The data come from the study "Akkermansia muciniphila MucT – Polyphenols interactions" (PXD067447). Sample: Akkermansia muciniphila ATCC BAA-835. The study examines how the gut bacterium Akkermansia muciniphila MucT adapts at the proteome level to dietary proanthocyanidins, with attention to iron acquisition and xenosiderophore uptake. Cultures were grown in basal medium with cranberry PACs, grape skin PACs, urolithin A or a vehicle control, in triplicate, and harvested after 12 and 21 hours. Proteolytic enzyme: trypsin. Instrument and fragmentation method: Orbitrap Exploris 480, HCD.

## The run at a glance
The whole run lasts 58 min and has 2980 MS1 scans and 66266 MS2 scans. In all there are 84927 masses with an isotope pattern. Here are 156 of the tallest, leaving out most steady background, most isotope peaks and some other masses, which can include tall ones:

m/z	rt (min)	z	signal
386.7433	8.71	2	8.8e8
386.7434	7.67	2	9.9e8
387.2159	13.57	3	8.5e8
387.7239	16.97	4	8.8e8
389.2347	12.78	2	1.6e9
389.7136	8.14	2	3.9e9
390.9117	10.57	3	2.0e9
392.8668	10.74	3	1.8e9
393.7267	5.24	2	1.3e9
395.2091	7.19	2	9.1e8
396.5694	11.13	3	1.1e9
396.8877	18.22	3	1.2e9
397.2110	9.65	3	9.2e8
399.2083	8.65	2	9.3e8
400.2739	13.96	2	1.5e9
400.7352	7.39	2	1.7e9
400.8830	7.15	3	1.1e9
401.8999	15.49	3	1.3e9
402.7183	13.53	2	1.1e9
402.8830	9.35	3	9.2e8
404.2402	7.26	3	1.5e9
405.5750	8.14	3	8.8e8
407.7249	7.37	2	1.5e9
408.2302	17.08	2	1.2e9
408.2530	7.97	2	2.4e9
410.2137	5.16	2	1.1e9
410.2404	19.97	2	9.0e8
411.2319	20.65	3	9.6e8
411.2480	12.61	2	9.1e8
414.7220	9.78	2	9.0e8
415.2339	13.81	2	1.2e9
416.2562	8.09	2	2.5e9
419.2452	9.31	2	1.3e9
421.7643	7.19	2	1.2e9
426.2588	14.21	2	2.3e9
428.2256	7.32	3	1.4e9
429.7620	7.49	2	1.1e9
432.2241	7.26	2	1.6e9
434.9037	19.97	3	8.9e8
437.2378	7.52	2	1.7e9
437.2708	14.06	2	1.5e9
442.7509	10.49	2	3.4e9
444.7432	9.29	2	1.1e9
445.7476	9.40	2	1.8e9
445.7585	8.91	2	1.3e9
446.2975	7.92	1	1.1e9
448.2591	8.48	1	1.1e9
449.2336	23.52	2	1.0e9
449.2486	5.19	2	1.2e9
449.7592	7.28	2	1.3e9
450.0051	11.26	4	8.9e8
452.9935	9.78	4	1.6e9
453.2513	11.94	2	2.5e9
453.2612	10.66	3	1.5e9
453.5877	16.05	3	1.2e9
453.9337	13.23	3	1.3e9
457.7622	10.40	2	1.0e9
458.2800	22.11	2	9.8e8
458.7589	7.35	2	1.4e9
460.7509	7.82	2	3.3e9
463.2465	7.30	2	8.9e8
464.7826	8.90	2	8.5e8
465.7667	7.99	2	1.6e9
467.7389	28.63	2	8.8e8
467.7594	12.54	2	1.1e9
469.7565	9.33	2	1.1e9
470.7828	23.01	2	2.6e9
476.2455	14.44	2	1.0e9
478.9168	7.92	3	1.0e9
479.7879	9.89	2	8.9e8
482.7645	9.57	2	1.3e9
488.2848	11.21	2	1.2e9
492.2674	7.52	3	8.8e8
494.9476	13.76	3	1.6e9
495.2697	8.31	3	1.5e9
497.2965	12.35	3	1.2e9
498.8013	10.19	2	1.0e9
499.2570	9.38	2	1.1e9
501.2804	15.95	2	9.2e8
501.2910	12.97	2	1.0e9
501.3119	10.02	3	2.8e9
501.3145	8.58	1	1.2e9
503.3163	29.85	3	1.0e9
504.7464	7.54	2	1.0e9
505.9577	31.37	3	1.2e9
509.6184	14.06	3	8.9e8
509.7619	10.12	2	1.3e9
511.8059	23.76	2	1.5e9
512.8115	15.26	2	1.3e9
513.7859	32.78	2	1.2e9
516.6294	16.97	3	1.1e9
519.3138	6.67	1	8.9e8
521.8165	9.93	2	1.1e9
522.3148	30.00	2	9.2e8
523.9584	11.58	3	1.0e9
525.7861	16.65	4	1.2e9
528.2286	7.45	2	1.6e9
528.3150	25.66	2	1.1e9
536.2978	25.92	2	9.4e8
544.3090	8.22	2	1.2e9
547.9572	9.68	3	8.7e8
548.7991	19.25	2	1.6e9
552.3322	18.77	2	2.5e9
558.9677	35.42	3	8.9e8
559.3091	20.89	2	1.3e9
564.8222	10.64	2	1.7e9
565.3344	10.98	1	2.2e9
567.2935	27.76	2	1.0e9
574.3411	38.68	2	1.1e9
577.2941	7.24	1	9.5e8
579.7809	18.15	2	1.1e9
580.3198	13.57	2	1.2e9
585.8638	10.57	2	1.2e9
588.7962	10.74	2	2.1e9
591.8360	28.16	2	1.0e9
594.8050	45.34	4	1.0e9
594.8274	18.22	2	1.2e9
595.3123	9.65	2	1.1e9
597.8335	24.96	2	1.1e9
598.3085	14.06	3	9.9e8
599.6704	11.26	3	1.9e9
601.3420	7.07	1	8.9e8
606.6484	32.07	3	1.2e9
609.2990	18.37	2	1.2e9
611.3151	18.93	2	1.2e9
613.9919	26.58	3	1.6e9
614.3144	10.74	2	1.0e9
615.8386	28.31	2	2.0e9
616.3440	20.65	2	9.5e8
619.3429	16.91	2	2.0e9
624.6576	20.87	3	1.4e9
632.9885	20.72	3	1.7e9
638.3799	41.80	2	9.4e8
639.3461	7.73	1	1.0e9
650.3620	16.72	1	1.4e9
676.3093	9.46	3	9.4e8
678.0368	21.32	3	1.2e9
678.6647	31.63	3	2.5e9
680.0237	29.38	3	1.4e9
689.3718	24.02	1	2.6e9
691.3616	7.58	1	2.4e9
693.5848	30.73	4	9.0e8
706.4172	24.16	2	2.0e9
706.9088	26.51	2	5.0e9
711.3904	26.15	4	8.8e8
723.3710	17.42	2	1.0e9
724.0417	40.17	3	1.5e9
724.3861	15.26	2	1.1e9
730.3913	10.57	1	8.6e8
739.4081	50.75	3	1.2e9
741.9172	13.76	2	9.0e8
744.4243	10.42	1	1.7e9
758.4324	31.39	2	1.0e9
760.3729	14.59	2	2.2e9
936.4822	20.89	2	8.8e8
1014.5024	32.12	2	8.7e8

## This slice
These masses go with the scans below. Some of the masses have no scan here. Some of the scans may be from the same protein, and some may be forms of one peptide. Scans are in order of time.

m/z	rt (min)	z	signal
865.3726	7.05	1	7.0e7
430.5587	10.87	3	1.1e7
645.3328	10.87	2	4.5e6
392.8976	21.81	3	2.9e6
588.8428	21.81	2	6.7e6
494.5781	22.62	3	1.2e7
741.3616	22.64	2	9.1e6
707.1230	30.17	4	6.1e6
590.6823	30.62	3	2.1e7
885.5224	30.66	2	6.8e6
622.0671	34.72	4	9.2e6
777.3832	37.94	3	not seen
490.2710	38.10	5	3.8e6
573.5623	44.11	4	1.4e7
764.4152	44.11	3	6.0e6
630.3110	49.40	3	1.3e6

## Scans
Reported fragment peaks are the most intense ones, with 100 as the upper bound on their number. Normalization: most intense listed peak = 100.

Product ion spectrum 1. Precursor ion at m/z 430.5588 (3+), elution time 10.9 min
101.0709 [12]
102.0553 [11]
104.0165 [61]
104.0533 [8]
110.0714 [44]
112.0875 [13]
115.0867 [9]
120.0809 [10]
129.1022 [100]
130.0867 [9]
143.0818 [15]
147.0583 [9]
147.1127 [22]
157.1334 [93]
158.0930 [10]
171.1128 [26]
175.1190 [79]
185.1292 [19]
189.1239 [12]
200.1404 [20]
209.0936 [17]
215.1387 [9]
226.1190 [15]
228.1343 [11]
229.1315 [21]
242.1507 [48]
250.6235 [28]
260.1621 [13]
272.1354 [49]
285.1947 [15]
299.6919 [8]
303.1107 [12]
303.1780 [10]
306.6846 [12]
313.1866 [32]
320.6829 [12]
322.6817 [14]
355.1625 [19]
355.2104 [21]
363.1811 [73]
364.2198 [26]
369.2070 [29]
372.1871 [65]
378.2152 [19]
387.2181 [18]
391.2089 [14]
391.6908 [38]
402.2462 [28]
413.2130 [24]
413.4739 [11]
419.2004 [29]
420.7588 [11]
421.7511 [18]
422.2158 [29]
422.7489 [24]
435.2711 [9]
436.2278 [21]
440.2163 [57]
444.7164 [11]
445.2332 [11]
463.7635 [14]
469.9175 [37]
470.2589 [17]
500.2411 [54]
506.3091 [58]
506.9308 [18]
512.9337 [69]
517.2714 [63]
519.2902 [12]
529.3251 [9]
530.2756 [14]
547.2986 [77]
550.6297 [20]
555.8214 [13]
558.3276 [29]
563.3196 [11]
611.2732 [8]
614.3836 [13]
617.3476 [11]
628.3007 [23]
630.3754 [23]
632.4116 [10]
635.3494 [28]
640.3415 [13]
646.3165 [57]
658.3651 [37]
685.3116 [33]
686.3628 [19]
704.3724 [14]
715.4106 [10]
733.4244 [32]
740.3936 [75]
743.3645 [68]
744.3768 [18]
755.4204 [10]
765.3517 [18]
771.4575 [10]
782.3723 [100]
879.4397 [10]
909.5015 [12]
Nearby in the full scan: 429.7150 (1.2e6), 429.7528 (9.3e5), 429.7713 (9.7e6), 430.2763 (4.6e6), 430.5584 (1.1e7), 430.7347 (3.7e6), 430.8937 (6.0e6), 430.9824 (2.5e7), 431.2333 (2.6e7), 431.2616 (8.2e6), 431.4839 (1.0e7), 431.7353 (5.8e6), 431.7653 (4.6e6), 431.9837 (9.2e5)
ID: RDFKPEDVQR (confidence 99%)
Fragment annotation:
101.0709 → imm. Q
102.0553 → imm. E
112.0875 → imm. R-17
120.0809 → imm. F
158.0930 → y_1-17
175.1190 → y_1
250.6235 → y_4-17(2+)
272.1354 → b_2
303.1780 → y_2
322.6817 → b_5(2+)
363.1811 → y_6-18(2+)
372.1871 → y_6(2+)
391.2089 → a_3
402.2462 → y_3
419.2004 → b_3
444.7164 → b_7(2+)
500.2411 → y_4-17
517.2714 → y_4
530.2756 → b_4-17
547.2986 → b_4
628.3007 → y_5-18
646.3165 → y_5
743.3645 → y_6
Probable co-eluting peptide: KGIYGPVK [z=2] - y_1 147.1127, b_5 519.2902, y_5 563.3196, b_7 715.4106, y_7 733.4244

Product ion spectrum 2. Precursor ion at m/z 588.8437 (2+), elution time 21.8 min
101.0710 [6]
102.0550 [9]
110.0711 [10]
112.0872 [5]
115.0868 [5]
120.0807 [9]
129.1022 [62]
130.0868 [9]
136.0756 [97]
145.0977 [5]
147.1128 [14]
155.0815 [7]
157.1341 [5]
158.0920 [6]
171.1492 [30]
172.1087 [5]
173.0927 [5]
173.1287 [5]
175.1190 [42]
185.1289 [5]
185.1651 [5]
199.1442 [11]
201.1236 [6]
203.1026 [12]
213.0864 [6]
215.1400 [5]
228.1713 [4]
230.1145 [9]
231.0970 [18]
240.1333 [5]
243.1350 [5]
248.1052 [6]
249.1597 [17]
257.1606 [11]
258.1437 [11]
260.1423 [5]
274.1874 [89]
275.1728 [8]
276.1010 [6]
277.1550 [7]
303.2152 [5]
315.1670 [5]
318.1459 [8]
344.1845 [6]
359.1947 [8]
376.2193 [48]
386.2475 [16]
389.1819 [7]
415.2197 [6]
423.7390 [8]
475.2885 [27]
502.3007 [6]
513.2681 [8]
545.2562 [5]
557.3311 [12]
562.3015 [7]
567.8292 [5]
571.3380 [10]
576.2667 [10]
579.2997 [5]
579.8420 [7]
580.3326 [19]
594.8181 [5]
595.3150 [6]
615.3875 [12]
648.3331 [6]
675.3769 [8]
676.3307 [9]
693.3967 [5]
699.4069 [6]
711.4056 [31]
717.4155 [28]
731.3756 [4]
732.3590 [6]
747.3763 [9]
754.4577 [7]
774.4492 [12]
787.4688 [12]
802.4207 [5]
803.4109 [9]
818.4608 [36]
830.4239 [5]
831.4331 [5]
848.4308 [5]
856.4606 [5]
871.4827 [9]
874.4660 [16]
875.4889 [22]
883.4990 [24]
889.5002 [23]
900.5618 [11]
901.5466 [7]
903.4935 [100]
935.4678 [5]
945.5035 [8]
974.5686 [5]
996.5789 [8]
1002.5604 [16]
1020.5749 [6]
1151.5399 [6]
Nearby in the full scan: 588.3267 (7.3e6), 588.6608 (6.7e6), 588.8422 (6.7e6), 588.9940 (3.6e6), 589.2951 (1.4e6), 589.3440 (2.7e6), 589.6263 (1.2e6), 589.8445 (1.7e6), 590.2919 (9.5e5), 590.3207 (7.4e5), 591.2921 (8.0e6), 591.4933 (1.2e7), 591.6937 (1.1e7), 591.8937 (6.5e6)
ID: YLERIVEVR (confidence 99%)
Fragment annotation:
102.0550 → imm. E
112.0872 → imm. R-17
136.0756 → imm. Y
158.0920 → y_1-17
175.1190 → y_1
243.1350 → y_4-17(2+)
249.1597 → a_2
257.1606 → y_2-17
274.1874 → y_2
277.1550 → b_2
386.2475 → y_6(2+)
502.3007 → y_4
562.3015 → b_4
579.8420 → p-18(2+)
580.3326 → p-17(2+)
615.3875 → y_5
675.3769 → b_5
754.4577 → y_6-17
774.4492 → b_6
883.4990 → y_7-17
903.4935 → b_7
974.5686 → a_8
996.5789 → y_8-17
1002.5604 → b_8
Probable co-eluting peptide: VVKTEPGYATELVTQK [z=3] - y_1 147.1128, b_2 199.1442, y_2 275.1728, y_3 376.2193, y_4 475.2885, b_5 557.3311, b_7 711.4056, y_6 717.4155, y_7 818.4608, b_8 874.4660, y_8 889.5002, b_9 945.5035

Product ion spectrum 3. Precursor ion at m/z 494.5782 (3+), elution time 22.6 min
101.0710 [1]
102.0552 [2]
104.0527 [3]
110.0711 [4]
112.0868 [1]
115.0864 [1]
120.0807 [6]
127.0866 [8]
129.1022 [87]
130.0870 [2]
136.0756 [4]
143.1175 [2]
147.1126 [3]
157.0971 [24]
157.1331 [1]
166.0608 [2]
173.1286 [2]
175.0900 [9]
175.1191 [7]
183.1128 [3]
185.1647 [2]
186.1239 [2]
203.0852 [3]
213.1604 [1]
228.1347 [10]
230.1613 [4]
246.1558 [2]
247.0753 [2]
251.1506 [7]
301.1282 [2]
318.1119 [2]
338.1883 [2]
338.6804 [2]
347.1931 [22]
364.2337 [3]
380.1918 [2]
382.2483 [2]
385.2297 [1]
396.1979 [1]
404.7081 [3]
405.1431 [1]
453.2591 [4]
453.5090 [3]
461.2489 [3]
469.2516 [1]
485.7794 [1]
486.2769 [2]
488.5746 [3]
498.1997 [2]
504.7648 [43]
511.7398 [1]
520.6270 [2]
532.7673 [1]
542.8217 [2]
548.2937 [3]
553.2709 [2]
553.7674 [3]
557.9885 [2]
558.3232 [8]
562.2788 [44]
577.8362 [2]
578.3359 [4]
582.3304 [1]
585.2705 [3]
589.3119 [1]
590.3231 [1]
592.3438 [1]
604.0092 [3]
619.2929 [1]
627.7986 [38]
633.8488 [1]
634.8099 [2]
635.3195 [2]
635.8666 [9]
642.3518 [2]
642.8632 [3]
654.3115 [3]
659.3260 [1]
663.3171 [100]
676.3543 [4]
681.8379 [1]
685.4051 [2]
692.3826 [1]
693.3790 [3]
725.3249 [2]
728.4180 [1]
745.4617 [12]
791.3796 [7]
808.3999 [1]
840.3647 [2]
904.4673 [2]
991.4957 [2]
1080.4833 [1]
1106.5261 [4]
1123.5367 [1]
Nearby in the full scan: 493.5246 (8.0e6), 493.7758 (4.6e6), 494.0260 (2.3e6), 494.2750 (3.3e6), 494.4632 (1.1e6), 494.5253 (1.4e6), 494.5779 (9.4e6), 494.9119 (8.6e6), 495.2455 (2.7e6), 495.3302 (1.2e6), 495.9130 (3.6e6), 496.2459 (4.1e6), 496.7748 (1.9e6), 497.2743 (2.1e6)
ID: GVAMDSLDQYRAR (confidence 99%)
Fragment annotation:
101.0710 → imm. Q
104.0527 → imm. M
112.0868 → imm. R-17
129.1022 → a_2
136.0756 → imm. Y
157.0971 → b_2
175.0900 → internal AM-28
175.1191 → y_1
203.0852 → internal AM
228.1347 → b_3
246.1558 → y_2
247.0753 → internal MD
318.1119 → internal AMD
338.6804 → y_5-17(2+)
347.1931 → y_5(2+)
385.2297 → y_3-17
396.1979 → y_6-17(2+)
404.7081 → y_6(2+)
405.1431 → internal AMDS
461.2489 → y_7(2+)
488.5746 → p-18(3+)
504.7648 → y_8(2+)
548.2937 → y_4-17
553.2709 → y_9-18(2+)
553.7674 → y_9-17(2+)
562.2788 → y_9(2+)
627.7986 → y_10(2+)
654.3115 → b_12(2+)
663.3171 → y_11(2+)
676.3543 → y_5-17
693.3790 → y_5
791.3796 → y_6-17
808.3999 → y_6
904.4673 → y_7-17
991.4957 → y_8-17
1106.5261 → y_9-17

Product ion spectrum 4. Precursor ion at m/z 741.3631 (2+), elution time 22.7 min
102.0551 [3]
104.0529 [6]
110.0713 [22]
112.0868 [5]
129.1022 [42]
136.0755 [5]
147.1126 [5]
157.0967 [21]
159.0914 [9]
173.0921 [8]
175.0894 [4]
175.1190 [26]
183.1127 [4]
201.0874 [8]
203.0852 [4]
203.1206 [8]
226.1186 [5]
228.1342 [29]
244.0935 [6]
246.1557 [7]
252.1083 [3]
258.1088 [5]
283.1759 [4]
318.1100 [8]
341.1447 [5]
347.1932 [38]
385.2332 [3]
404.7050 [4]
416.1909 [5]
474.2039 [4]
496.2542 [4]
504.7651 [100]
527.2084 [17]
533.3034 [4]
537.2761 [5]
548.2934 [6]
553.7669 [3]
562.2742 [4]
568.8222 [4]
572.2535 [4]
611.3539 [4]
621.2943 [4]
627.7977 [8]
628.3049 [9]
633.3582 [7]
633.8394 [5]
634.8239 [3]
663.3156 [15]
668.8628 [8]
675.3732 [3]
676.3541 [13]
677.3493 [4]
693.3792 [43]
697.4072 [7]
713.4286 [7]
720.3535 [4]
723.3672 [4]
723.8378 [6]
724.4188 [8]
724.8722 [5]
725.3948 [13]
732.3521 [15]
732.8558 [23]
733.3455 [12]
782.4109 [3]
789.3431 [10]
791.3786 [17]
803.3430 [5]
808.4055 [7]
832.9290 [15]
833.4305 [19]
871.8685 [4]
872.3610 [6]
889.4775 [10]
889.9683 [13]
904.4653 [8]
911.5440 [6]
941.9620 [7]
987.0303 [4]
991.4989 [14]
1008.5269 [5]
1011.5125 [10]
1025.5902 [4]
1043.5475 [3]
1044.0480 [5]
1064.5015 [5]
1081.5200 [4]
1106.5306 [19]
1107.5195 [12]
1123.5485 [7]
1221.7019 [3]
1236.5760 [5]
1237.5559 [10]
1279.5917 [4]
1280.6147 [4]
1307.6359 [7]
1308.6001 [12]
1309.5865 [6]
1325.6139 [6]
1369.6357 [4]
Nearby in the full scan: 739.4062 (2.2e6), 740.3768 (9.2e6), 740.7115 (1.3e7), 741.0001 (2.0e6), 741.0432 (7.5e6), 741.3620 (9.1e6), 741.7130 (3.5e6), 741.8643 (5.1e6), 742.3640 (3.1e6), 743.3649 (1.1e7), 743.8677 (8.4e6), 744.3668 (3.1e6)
The same neutral mass as scan 3, at another charge and at about the same time. The peaks in common include that scan's y_2, y_5, y_6, y_6(2+), y_8(2+), y_9(2+), y_10(2+) and y_11(2+).
ID: GVAMDSLDQYRAR (confidence 99%)
Fragment annotation:
104.0529 → imm. M
112.0868 → imm. R-17
129.1022 → a_2
136.0755 → imm. Y
157.0967 → b_2
175.0894 → internal AM-28
175.1190 → y_1
203.0852 → internal AM
228.1342 → b_3
244.0935 → internal DQ
246.1557 → y_2
318.1100 → internal AMD
385.2332 → y_3-17
404.7050 → y_6(2+)
474.2039 → b_5
496.2542 → y_8-17(2+)
504.7651 → y_8(2+)
548.2934 → y_4-17
553.7669 → y_9-17(2+)
562.2742 → y_9(2+)
627.7977 → y_10(2+)
628.3049 → y_10(2+) iso1
663.3156 → y_11(2+)
676.3541 → y_5-17
693.3792 → y_5
732.3521 → p-18(2+)
732.8558 → p-18(2+) iso1
789.3431 → b_8
791.3786 → y_6-17
808.4055 → y_6
904.4653 → y_7-17
991.4989 → y_8-17
1008.5269 → y_8
1106.5306 → y_9-17
1123.5485 → y_9
1236.5760 → b_11
1237.5559 → y_10-17
1308.6001 → y_11-17
1325.6139 → y_11

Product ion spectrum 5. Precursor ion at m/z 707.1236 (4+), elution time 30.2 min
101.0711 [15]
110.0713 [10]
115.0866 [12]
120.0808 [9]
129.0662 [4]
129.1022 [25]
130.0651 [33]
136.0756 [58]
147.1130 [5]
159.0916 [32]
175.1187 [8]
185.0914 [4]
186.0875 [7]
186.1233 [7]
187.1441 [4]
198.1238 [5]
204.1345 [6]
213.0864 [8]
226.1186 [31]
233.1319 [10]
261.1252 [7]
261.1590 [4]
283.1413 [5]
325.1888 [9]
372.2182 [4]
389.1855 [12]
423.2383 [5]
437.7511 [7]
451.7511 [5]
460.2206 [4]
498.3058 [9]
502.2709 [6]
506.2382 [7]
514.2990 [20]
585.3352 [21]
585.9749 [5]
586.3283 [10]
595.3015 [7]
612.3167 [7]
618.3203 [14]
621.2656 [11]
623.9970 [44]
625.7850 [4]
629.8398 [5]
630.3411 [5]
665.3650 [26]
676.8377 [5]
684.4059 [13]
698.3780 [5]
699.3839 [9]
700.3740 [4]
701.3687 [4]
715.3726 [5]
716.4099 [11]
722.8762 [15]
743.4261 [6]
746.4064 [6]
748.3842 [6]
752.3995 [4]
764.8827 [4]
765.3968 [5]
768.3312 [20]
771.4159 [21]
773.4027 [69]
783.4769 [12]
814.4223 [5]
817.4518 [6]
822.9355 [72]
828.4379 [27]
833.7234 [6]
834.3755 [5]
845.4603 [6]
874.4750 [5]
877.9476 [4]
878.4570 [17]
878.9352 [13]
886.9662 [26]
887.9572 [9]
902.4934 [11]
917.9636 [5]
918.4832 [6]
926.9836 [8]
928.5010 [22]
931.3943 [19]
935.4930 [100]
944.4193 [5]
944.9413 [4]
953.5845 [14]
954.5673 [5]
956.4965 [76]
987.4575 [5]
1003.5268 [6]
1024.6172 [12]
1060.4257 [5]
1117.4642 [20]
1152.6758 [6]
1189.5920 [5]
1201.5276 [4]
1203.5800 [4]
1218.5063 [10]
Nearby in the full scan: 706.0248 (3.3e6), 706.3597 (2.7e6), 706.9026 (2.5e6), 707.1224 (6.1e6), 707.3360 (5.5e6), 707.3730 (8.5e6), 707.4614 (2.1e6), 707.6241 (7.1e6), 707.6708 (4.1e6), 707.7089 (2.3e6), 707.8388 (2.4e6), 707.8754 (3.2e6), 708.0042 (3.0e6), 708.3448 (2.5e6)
ID: LREVSWGQPQVTDASHLVVFC(pam)ARR (confidence 65%)
Fragment annotation:
101.0711 → imm. Q
110.0713 → imm. H
120.0808 → imm. F
159.0916 → imm. W
175.1187 → y_1
186.0875 → internal GQ
198.1238 → internal QP-28
226.1186 → internal QP
283.1413 → internal GQP
325.1888 → internal PQV
498.3058 → b_4
585.3352 → b_5
586.3283 → y_9(2+)
623.9970 → y_16(3+)
665.3650 → y_11(2+)
722.8762 → y_12(2+)
743.4261 → a_6
764.8827 → y_13-17(2+)
771.4159 → b_6
773.4027 → y_13(2+)
814.4223 → y_14-17(2+)
822.9355 → y_14(2+)
828.4379 → b_7
878.4570 → y_15-17(2+)
886.9662 → y_15(2+)
926.9836 → y_16-17(2+)
928.5010 → a_8
935.4930 → y_16(2+)
956.4965 → b_8

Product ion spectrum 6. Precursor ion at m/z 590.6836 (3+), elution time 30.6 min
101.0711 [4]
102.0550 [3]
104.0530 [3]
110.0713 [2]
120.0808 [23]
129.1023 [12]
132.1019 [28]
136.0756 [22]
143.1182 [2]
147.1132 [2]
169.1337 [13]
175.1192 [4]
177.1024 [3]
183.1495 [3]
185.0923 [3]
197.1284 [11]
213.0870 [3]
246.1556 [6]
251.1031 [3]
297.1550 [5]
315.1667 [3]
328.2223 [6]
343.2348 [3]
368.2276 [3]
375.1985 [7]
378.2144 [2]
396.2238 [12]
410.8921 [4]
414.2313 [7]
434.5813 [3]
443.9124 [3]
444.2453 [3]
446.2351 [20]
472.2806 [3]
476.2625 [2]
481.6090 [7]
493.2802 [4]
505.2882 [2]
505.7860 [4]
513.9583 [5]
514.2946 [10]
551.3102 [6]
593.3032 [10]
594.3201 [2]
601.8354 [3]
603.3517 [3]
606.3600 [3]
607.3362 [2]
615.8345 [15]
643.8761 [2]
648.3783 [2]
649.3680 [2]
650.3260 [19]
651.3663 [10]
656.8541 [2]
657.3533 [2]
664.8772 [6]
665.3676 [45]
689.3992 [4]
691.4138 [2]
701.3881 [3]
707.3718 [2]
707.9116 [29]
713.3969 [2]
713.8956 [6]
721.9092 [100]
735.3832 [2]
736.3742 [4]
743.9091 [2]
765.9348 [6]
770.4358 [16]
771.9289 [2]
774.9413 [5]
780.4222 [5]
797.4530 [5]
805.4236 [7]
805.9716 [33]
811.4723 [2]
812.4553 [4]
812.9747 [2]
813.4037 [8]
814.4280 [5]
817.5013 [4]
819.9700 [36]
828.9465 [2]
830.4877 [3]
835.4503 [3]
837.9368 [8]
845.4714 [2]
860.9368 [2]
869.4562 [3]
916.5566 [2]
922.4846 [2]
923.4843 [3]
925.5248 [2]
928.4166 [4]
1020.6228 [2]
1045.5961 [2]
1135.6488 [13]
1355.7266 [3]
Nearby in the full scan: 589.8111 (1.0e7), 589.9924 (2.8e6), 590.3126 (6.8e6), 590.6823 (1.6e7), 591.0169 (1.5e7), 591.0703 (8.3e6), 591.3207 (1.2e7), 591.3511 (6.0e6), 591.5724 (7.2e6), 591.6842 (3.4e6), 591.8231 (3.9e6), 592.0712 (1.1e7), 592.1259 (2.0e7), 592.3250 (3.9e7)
ID: LAKVRFDRDEVIPVI (confidence 99%)
Fragment annotation:
102.0550 → imm. E
120.0808 → imm. F
132.1019 → y_1
328.2223 → y_3
551.3102 → b_9(2+)
615.8345 → b_10(2+)
656.8541 → b_11-17(2+)
657.3533 → b_11-17(2+) iso1
665.3676 → b_11(2+)
713.3969 → b_12-17(2+)
721.9092 → b_12(2+)
770.4358 → b_13(2+)
819.9700 → b_14(2+)
830.4877 → b_7
Probable co-eluting peptide: EGKVPLQTLRTPIDYGFAEAR [z=4] - y_1 175.1192, y_2 246.1556, b_3 315.1667, y_3 375.1985, b_4 414.2313, y_4 446.2351, y_5 593.3032, y_6 650.3260, y_8 928.4166

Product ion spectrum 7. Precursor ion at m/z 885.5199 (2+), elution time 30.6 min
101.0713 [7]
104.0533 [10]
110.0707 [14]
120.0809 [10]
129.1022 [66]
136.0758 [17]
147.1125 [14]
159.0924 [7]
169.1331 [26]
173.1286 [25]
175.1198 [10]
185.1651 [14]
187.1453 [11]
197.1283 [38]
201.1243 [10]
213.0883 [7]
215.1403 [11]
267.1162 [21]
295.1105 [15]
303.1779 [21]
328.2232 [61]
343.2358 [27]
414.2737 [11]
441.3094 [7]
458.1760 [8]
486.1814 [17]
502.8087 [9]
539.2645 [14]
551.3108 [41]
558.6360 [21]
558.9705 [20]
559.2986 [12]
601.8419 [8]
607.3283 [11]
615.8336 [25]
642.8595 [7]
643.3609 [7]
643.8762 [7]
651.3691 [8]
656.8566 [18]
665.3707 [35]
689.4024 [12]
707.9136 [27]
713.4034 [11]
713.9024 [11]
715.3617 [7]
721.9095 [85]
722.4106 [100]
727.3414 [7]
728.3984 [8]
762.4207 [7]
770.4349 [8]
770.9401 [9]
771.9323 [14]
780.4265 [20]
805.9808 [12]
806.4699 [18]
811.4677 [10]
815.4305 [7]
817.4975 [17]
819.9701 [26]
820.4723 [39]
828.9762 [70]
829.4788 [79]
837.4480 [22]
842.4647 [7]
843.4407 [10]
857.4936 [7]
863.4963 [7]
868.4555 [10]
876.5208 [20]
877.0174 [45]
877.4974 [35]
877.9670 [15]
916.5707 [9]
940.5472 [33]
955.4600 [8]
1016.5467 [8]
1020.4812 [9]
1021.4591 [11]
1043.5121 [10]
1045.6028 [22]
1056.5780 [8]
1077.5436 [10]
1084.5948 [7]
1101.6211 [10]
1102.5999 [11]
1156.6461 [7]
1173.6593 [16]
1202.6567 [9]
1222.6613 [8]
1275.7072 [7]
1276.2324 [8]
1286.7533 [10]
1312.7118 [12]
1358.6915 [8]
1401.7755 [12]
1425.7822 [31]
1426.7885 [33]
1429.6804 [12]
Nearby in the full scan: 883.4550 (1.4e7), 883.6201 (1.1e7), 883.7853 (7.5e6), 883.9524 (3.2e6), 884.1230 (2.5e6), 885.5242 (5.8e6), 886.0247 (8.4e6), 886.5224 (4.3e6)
The same neutral mass as scan 6, at another charge and at about the same time. Recurring here: scan 6's b_9(2+), b_10(2+), b_11(2+), b_12(2+), b_13(2+), b_14(2+) and y_3.
ID: LAKVRFDRDEVIPVI (confidence 99%)
Fragment annotation:
120.0809 → imm. F
328.2232 → y_3
441.3094 → y_4
551.3108 → b_9(2+)
615.8336 → b_10(2+)
656.8566 → b_11-17(2+)
665.3707 → b_11(2+)
713.4034 → b_12-17(2+)
713.9024 → b_12-17(2+) iso1
721.9095 → b_12(2+)
722.4106 → b_12(2+) iso1
770.4349 → b_13(2+)
770.9401 → b_13(2+) iso1
819.9701 → b_14(2+)
820.4723 → b_14(2+) iso1
828.9762 → y_14(2+)
829.4788 → y_14(2+) iso1
876.5208 → p-18(2+)
940.5472 → y_8
1084.5948 → b_9-17
1101.6211 → b_9
1312.7118 → b_11-17
1425.7822 → b_12-17
1426.7885 → b_12-17 iso1

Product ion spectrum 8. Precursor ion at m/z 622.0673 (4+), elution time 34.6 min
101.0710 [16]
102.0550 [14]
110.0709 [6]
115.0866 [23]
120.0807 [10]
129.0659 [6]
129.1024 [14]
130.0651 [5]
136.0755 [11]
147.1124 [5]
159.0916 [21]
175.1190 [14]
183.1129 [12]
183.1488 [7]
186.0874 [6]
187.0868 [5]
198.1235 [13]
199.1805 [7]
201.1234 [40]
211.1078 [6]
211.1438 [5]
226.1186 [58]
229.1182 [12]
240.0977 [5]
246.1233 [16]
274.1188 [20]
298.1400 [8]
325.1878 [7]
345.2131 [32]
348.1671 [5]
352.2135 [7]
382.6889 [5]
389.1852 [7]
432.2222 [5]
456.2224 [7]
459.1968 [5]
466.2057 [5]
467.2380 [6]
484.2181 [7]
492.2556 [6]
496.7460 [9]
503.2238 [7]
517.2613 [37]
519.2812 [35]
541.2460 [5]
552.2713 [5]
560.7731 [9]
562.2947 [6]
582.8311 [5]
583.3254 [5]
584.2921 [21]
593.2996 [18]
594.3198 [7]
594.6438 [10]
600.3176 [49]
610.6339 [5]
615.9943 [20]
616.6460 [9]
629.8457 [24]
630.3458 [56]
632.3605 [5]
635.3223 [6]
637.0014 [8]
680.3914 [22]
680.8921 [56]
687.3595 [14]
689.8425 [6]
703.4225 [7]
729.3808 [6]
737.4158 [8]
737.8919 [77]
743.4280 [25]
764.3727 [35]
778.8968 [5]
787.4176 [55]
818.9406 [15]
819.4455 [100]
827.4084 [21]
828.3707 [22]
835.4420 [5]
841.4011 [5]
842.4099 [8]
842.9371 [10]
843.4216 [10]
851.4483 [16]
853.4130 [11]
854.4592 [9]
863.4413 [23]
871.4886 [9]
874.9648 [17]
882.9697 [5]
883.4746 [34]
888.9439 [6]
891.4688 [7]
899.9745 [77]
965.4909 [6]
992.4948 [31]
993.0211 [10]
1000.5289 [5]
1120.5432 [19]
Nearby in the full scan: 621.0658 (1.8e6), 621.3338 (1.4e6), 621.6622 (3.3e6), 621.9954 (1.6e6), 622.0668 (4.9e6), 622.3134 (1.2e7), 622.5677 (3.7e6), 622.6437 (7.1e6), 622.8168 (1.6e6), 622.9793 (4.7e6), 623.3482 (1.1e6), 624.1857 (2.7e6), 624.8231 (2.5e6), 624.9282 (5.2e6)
ID: EVSWGQPQVTDASHLVVFCARR (confidence 90%)
Fragment annotation:
101.0710 → imm. Q
102.0550 → a_1
110.0709 → imm. H
120.0807 → imm. F
159.0916 → imm. W
175.1190 → y_1
201.1234 → a_2
211.1078 → b_2-18
229.1182 → b_2
298.1400 → b_3-18
325.1878 → internal PQV
459.1968 → internal SWGQ
484.2181 → b_4-18
492.2556 → y_13(3+)
541.2460 → b_5-18
600.3176 → y_16(3+)
629.8457 → y_11(2+)
687.3595 → y_12(2+)
778.8968 → y_14-17(2+)
787.4176 → y_14(2+)
842.9371 → y_15-17(2+)
851.4483 → y_15(2+)
899.9745 → y_16(2+)
Probable co-eluting peptide: YFRPAEVEQLLGDPTK [z=3] - y_1 147.1124, y_3 345.2131, b_3 467.2380, y_5 517.2613, y_6 630.3458, y_7 743.4280, b_6 764.3727, b_7 863.4413, y_8 871.4886, y_9 1000.5289, b_9 1120.5432

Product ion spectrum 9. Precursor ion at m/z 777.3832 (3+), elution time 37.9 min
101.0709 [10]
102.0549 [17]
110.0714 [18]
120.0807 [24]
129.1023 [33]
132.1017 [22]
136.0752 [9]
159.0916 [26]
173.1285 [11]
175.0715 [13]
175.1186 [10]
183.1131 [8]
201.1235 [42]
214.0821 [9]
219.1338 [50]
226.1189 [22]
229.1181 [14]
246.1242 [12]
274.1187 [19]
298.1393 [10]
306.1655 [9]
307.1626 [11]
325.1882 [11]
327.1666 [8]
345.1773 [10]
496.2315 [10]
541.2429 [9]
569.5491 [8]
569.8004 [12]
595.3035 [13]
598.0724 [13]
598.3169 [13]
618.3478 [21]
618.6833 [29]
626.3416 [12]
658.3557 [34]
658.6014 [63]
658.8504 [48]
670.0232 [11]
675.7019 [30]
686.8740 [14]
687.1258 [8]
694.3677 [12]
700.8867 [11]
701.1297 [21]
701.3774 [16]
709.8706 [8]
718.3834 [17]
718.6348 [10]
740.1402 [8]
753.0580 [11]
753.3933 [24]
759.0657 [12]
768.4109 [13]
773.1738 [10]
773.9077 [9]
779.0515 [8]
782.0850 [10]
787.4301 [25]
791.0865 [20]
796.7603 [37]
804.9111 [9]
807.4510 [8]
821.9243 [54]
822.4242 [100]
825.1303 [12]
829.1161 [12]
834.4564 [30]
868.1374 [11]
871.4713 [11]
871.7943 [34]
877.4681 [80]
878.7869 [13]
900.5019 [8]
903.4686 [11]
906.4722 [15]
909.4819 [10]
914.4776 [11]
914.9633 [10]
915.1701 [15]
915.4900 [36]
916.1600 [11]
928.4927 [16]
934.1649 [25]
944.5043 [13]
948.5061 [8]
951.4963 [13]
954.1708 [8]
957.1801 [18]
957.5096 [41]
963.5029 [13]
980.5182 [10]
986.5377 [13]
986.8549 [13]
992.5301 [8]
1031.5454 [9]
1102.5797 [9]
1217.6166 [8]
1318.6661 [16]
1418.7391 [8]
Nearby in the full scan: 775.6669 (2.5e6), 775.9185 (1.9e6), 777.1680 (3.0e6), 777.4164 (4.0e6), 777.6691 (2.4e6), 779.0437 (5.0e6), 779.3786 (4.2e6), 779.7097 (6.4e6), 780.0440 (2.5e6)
ID: EVSWGQ(deam)PQVTDASHLVVFCAR (confidence 50%); EVSWGQPQVTDASHLVVFCAR picked at isotope +1 (confidence 30%); EVSWGQPQ(deam)VTDASHLVVFCAR (confidence 20%)
Fragment annotation, taking the likeliest candidate:
101.0709 → imm. Q
102.0549 → a_1
110.0714 → imm. H
120.0807 → imm. F
159.0916 → imm. W
175.1186 → y_1
201.1235 → a_2
229.1181 → b_2
298.1393 → b_3-18
496.2315 → y_4
541.2429 → b_5-18
595.3035 → y_5
694.3677 → y_6
807.4510 → y_7
821.9243 → y_15(2+)
822.4242 → y_15(2+) iso1
914.9633 → y_17(2+)
944.5043 → y_8
1031.5454 → y_9
1102.5797 → y_10
1217.6166 → y_11
1318.6661 → y_12

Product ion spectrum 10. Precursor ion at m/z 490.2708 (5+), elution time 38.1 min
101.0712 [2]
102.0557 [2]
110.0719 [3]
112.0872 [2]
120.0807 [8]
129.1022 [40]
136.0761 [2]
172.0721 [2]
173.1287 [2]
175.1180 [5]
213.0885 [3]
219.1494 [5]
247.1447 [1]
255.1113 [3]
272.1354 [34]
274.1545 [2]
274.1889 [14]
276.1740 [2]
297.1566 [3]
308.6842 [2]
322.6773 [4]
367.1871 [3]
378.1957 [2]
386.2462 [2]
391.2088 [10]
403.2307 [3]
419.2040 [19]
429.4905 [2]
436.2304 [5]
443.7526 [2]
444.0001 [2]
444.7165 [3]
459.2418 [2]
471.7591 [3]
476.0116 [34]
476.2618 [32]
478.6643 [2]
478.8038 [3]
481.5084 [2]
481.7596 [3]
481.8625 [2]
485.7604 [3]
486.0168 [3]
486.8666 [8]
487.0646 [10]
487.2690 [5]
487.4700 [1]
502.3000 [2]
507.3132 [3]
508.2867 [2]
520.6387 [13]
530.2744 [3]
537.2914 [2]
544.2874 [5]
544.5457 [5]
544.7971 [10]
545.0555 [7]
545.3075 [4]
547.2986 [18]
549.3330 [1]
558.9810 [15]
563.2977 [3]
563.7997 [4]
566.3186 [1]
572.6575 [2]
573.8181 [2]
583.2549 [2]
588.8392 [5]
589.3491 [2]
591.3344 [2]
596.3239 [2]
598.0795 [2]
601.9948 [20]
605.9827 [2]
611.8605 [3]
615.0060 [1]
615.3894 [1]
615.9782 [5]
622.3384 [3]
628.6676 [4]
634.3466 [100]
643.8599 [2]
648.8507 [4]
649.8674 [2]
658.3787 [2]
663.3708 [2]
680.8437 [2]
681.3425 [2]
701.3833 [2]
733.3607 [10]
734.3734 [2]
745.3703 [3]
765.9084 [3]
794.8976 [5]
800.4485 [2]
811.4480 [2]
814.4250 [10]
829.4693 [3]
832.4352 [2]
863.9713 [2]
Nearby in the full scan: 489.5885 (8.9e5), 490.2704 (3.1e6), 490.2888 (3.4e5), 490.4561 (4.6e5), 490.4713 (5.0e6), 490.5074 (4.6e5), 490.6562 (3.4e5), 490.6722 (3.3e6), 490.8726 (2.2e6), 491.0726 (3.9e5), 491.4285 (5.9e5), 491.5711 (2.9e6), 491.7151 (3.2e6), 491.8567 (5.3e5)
Relative to scan 1, this peptide measures about 1157.66 Da heavier. Recurring here: that scan's b_2, b_3, b_4, b_5(2+), b_7(2+) and y_1.
ID: RDFKPEDVQRYLERIVEVR (confidence 99%)
Fragment annotation:
101.0712 → imm. Q
102.0557 → imm. E
112.0872 → imm. R-17
120.0807 → imm. F
136.0761 → imm. Y
175.1180 → y_1
255.1113 → b_2-17
272.1354 → b_2
274.1545 → b_4(2+)
274.1889 → y_2
322.6773 → b_5(2+)
378.1957 → b_6-18(2+)
386.2462 → y_6(2+)
391.2088 → a_3
403.2307 → y_3
419.2040 → b_3
444.7165 → b_7(2+)
486.8666 → p-17(5+)
487.0646 → p-17(5+) iso1
487.2690 → p-17(5+) iso2
487.4700 → p-17(5+) iso3
502.3000 → y_4
507.3132 → y_8(2+)
520.6387 → y_12(3+)
530.2744 → b_4-17
547.2986 → b_4
558.9810 → y_13(3+)
588.8392 → y_9(2+)
601.9948 → y_14(3+)
615.3894 → y_5
634.3466 → y_15(3+)
658.3787 → y_10-17(2+)

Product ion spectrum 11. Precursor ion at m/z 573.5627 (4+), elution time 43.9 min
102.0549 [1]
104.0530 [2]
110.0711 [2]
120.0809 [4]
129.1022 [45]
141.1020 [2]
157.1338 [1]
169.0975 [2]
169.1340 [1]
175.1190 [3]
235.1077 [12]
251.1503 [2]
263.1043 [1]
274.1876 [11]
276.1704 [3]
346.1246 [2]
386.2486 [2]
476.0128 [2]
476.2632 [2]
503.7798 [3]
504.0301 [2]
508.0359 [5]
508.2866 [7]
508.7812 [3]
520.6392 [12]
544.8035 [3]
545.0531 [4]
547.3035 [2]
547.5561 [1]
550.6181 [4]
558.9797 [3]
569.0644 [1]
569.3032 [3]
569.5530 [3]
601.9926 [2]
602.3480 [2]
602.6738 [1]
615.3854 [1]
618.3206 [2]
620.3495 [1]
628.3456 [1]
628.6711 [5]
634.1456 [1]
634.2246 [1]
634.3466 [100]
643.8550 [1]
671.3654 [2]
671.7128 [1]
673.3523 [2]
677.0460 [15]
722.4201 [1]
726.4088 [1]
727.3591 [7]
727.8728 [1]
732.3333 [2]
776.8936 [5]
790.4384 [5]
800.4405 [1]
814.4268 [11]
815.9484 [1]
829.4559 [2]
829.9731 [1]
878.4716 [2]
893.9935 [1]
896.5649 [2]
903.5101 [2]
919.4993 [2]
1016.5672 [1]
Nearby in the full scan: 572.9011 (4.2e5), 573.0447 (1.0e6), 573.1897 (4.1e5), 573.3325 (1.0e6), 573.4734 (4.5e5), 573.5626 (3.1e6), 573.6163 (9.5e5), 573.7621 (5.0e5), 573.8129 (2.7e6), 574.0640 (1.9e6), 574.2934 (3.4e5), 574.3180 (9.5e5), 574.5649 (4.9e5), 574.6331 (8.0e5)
Relative to scan 10, the neutral mass is about 156.10 Da lighter. The peaks in common include scan 10's y_1, y_2, y_5, y_6(2+), y_12(3+), y_13(3+), y_14(3+) and y_15(3+). Shifted by that mass: that scan's b_3 to 263.1043 (b_2 here).
ID: DFKPEDVQRYLERIVEVR (confidence 99%)
Fragment annotation:
102.0549 → imm. E
120.0809 → imm. F
175.1190 → y_1
235.1077 → a_2
263.1043 → b_2
274.1876 → y_2
276.1704 → internal FK
386.2486 → y_6(2+)
476.0128 → y_15(4+)
476.2632 → y_15(4+) iso1
508.0359 → y_16(4+)
508.2866 → y_16(4+) iso1
520.6392 → y_12(3+)
544.8035 → y_17(4+)
545.0531 → y_17(4+) iso1
547.3035 → internal VQRY
558.9797 → y_13(3+)
569.0644 → p-18(4+)
569.3032 → p-17(4+)
569.5530 → p-17(4+) iso1
601.9926 → y_14(3+)
615.3854 → y_5
634.3466 → y_15(3+)
673.3523 → b_16(3+)
677.0460 → y_16(3+)
722.4201 → y_11-17(2+)
732.3333 → b_6
829.4559 → y_13-17(2+)
893.9935 → y_14-17(2+)

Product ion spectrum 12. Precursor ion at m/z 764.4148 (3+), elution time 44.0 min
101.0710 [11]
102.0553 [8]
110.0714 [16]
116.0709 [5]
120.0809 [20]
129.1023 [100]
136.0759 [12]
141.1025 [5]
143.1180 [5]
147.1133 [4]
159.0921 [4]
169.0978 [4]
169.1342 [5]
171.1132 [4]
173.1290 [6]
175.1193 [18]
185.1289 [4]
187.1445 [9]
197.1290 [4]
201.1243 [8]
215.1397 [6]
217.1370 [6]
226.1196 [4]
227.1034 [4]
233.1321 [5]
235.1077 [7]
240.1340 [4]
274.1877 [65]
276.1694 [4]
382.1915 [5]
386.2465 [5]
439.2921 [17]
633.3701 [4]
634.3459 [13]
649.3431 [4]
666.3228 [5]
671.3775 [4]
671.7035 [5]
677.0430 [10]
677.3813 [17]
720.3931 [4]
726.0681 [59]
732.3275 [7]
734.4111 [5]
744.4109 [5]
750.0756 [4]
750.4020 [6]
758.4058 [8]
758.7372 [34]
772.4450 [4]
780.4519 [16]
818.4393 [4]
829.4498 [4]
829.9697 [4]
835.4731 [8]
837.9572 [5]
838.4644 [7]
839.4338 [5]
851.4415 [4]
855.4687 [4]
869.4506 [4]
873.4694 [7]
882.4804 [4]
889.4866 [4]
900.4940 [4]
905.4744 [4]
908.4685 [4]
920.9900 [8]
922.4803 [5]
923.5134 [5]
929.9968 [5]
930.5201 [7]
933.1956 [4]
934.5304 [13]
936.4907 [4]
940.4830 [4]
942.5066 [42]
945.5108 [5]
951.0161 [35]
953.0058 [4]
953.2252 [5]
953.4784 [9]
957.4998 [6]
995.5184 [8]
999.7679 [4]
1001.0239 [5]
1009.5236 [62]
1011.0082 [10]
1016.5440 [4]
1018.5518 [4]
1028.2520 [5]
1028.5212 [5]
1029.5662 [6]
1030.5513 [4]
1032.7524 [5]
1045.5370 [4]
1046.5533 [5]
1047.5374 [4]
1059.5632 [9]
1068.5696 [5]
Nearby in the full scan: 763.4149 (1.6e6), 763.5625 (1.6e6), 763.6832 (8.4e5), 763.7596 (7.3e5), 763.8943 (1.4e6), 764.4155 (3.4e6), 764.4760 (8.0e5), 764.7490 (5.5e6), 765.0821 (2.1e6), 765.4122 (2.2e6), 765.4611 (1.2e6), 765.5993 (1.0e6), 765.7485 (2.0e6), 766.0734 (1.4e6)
The same neutral mass as scan 11, in a different charge state and at about the same time. The peaks in common include that scan's b_6, y_1, y_2, y_6(2+), y_15(3+) and y_16(3+).
ID: DFKPEDVQRYLERIVEVR (confidence 90%)
Fragment annotation:
101.0710 → imm. Q
102.0553 → imm. E
120.0809 → imm. F
136.0759 → imm. Y
175.1193 → y_1
235.1077 → a_2
274.1877 → y_2
386.2465 → y_6(2+)
634.3459 → y_15(3+)
677.0430 → y_16(3+)
677.3813 → y_16(3+) iso1
726.0681 → y_17(3+)
732.3275 → b_6
758.4058 → p-18(3+)
758.7372 → p-17(3+)
780.4519 → y_12(2+)
829.4498 → y_13-17(2+)
936.4907 → b_15-17(2+)
942.5066 → y_15-17(2+)
951.0161 → y_15(2+)
1009.5236 → b_16(2+)

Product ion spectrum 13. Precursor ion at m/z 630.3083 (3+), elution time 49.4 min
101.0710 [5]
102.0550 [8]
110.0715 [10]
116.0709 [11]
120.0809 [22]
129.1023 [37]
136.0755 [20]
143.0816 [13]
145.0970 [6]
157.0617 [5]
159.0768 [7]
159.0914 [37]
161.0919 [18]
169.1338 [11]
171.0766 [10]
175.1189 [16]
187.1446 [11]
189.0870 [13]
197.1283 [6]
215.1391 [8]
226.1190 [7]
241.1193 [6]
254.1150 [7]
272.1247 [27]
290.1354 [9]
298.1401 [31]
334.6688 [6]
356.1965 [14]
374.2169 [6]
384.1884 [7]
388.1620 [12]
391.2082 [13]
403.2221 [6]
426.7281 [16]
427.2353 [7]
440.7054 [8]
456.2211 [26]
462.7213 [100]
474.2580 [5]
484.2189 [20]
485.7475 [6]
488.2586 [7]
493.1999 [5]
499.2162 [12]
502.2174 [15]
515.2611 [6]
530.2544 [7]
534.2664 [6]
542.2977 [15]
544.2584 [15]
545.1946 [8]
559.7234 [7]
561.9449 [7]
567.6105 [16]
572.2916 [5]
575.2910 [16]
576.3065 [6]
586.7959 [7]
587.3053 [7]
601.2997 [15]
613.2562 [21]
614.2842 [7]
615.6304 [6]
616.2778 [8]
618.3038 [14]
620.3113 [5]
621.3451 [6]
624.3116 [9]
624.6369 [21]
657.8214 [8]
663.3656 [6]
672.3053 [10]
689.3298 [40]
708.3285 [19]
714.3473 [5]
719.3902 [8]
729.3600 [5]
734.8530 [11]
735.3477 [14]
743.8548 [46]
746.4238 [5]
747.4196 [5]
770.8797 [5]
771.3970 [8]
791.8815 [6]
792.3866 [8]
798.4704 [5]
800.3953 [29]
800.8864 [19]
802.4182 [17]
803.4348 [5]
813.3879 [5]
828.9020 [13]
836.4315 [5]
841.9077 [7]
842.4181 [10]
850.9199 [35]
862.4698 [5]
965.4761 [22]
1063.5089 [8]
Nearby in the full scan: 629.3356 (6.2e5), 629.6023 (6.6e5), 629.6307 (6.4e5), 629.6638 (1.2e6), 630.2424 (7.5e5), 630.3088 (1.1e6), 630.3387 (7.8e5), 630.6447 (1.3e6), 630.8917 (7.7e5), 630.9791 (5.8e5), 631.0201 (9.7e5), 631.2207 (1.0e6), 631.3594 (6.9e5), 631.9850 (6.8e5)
ID: ETDRETGASSLVVMEHK (confidence 20%); QVYIALGFMMSCAADLR (confidence 15%)
More than one peptide fits the precursor and some of the fragments.
Fragment annotation, taking the likeliest candidate:
102.0550 → a_1
110.0715 → imm. H
129.1023 → y_1-18
484.2189 → b_4-18
502.2174 → b_4
544.2584 → y_4
613.2562 → b_5-18
624.3116 → p-18(3+)
624.6369 → p-17(3+)

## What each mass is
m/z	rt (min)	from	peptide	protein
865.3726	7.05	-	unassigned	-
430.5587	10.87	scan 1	RDFKPEDVQR	Nitroreductase (B2UKY9)
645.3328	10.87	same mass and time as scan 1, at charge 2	RDFKPEDVQR	Nitroreductase (B2UKY9)
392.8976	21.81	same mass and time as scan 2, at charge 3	YLERIVEVR	Nitroreductase (B2UKY9)
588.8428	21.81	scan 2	YLERIVEVR	Nitroreductase (B2UKY9)
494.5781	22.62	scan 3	GVAMDSLDQYRAR	Nitroreductase (B2UKY9)
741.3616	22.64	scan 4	GVAMDSLDQYRAR	Nitroreductase (B2UKY9)
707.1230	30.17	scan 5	LREVSWGQPQVTDASHLVVFC(pam)ARR (uncertain)	Nitroreductase (B2UKY9), if the peptide is right
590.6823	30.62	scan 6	LAKVRFDRDEVIPVI	Nitroreductase (B2UKY9)
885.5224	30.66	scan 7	LAKVRFDRDEVIPVI	Nitroreductase (B2UKY9)
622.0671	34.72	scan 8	EVSWGQPQVTDASHLVVFCARR	Nitroreductase (B2UKY9)
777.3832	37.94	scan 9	EVSWGQ(deam)PQVTDASHLVVFCAR (modification uncertain)	Nitroreductase (B2UKY9)
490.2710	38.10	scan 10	RDFKPEDVQRYLERIVEVR	Nitroreductase (B2UKY9)
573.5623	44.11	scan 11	DFKPEDVQRYLERIVEVR	Nitroreductase (B2UKY9)
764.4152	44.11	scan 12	DFKPEDVQRYLERIVEVR	Nitroreductase (B2UKY9)
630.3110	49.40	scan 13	ETDRETGASSLVVMEHK (only a guess)	-

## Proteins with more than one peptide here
- Scans 1, 2, 3, 4, 6, 7, 8, 9, 10, 11 and 12: 8 peptides of Nitroreductase (Amuc_1440, B2UKY9). These scans cover residues 67-119 and 201-215 of its 215 residues. Scan 5 may belong here too.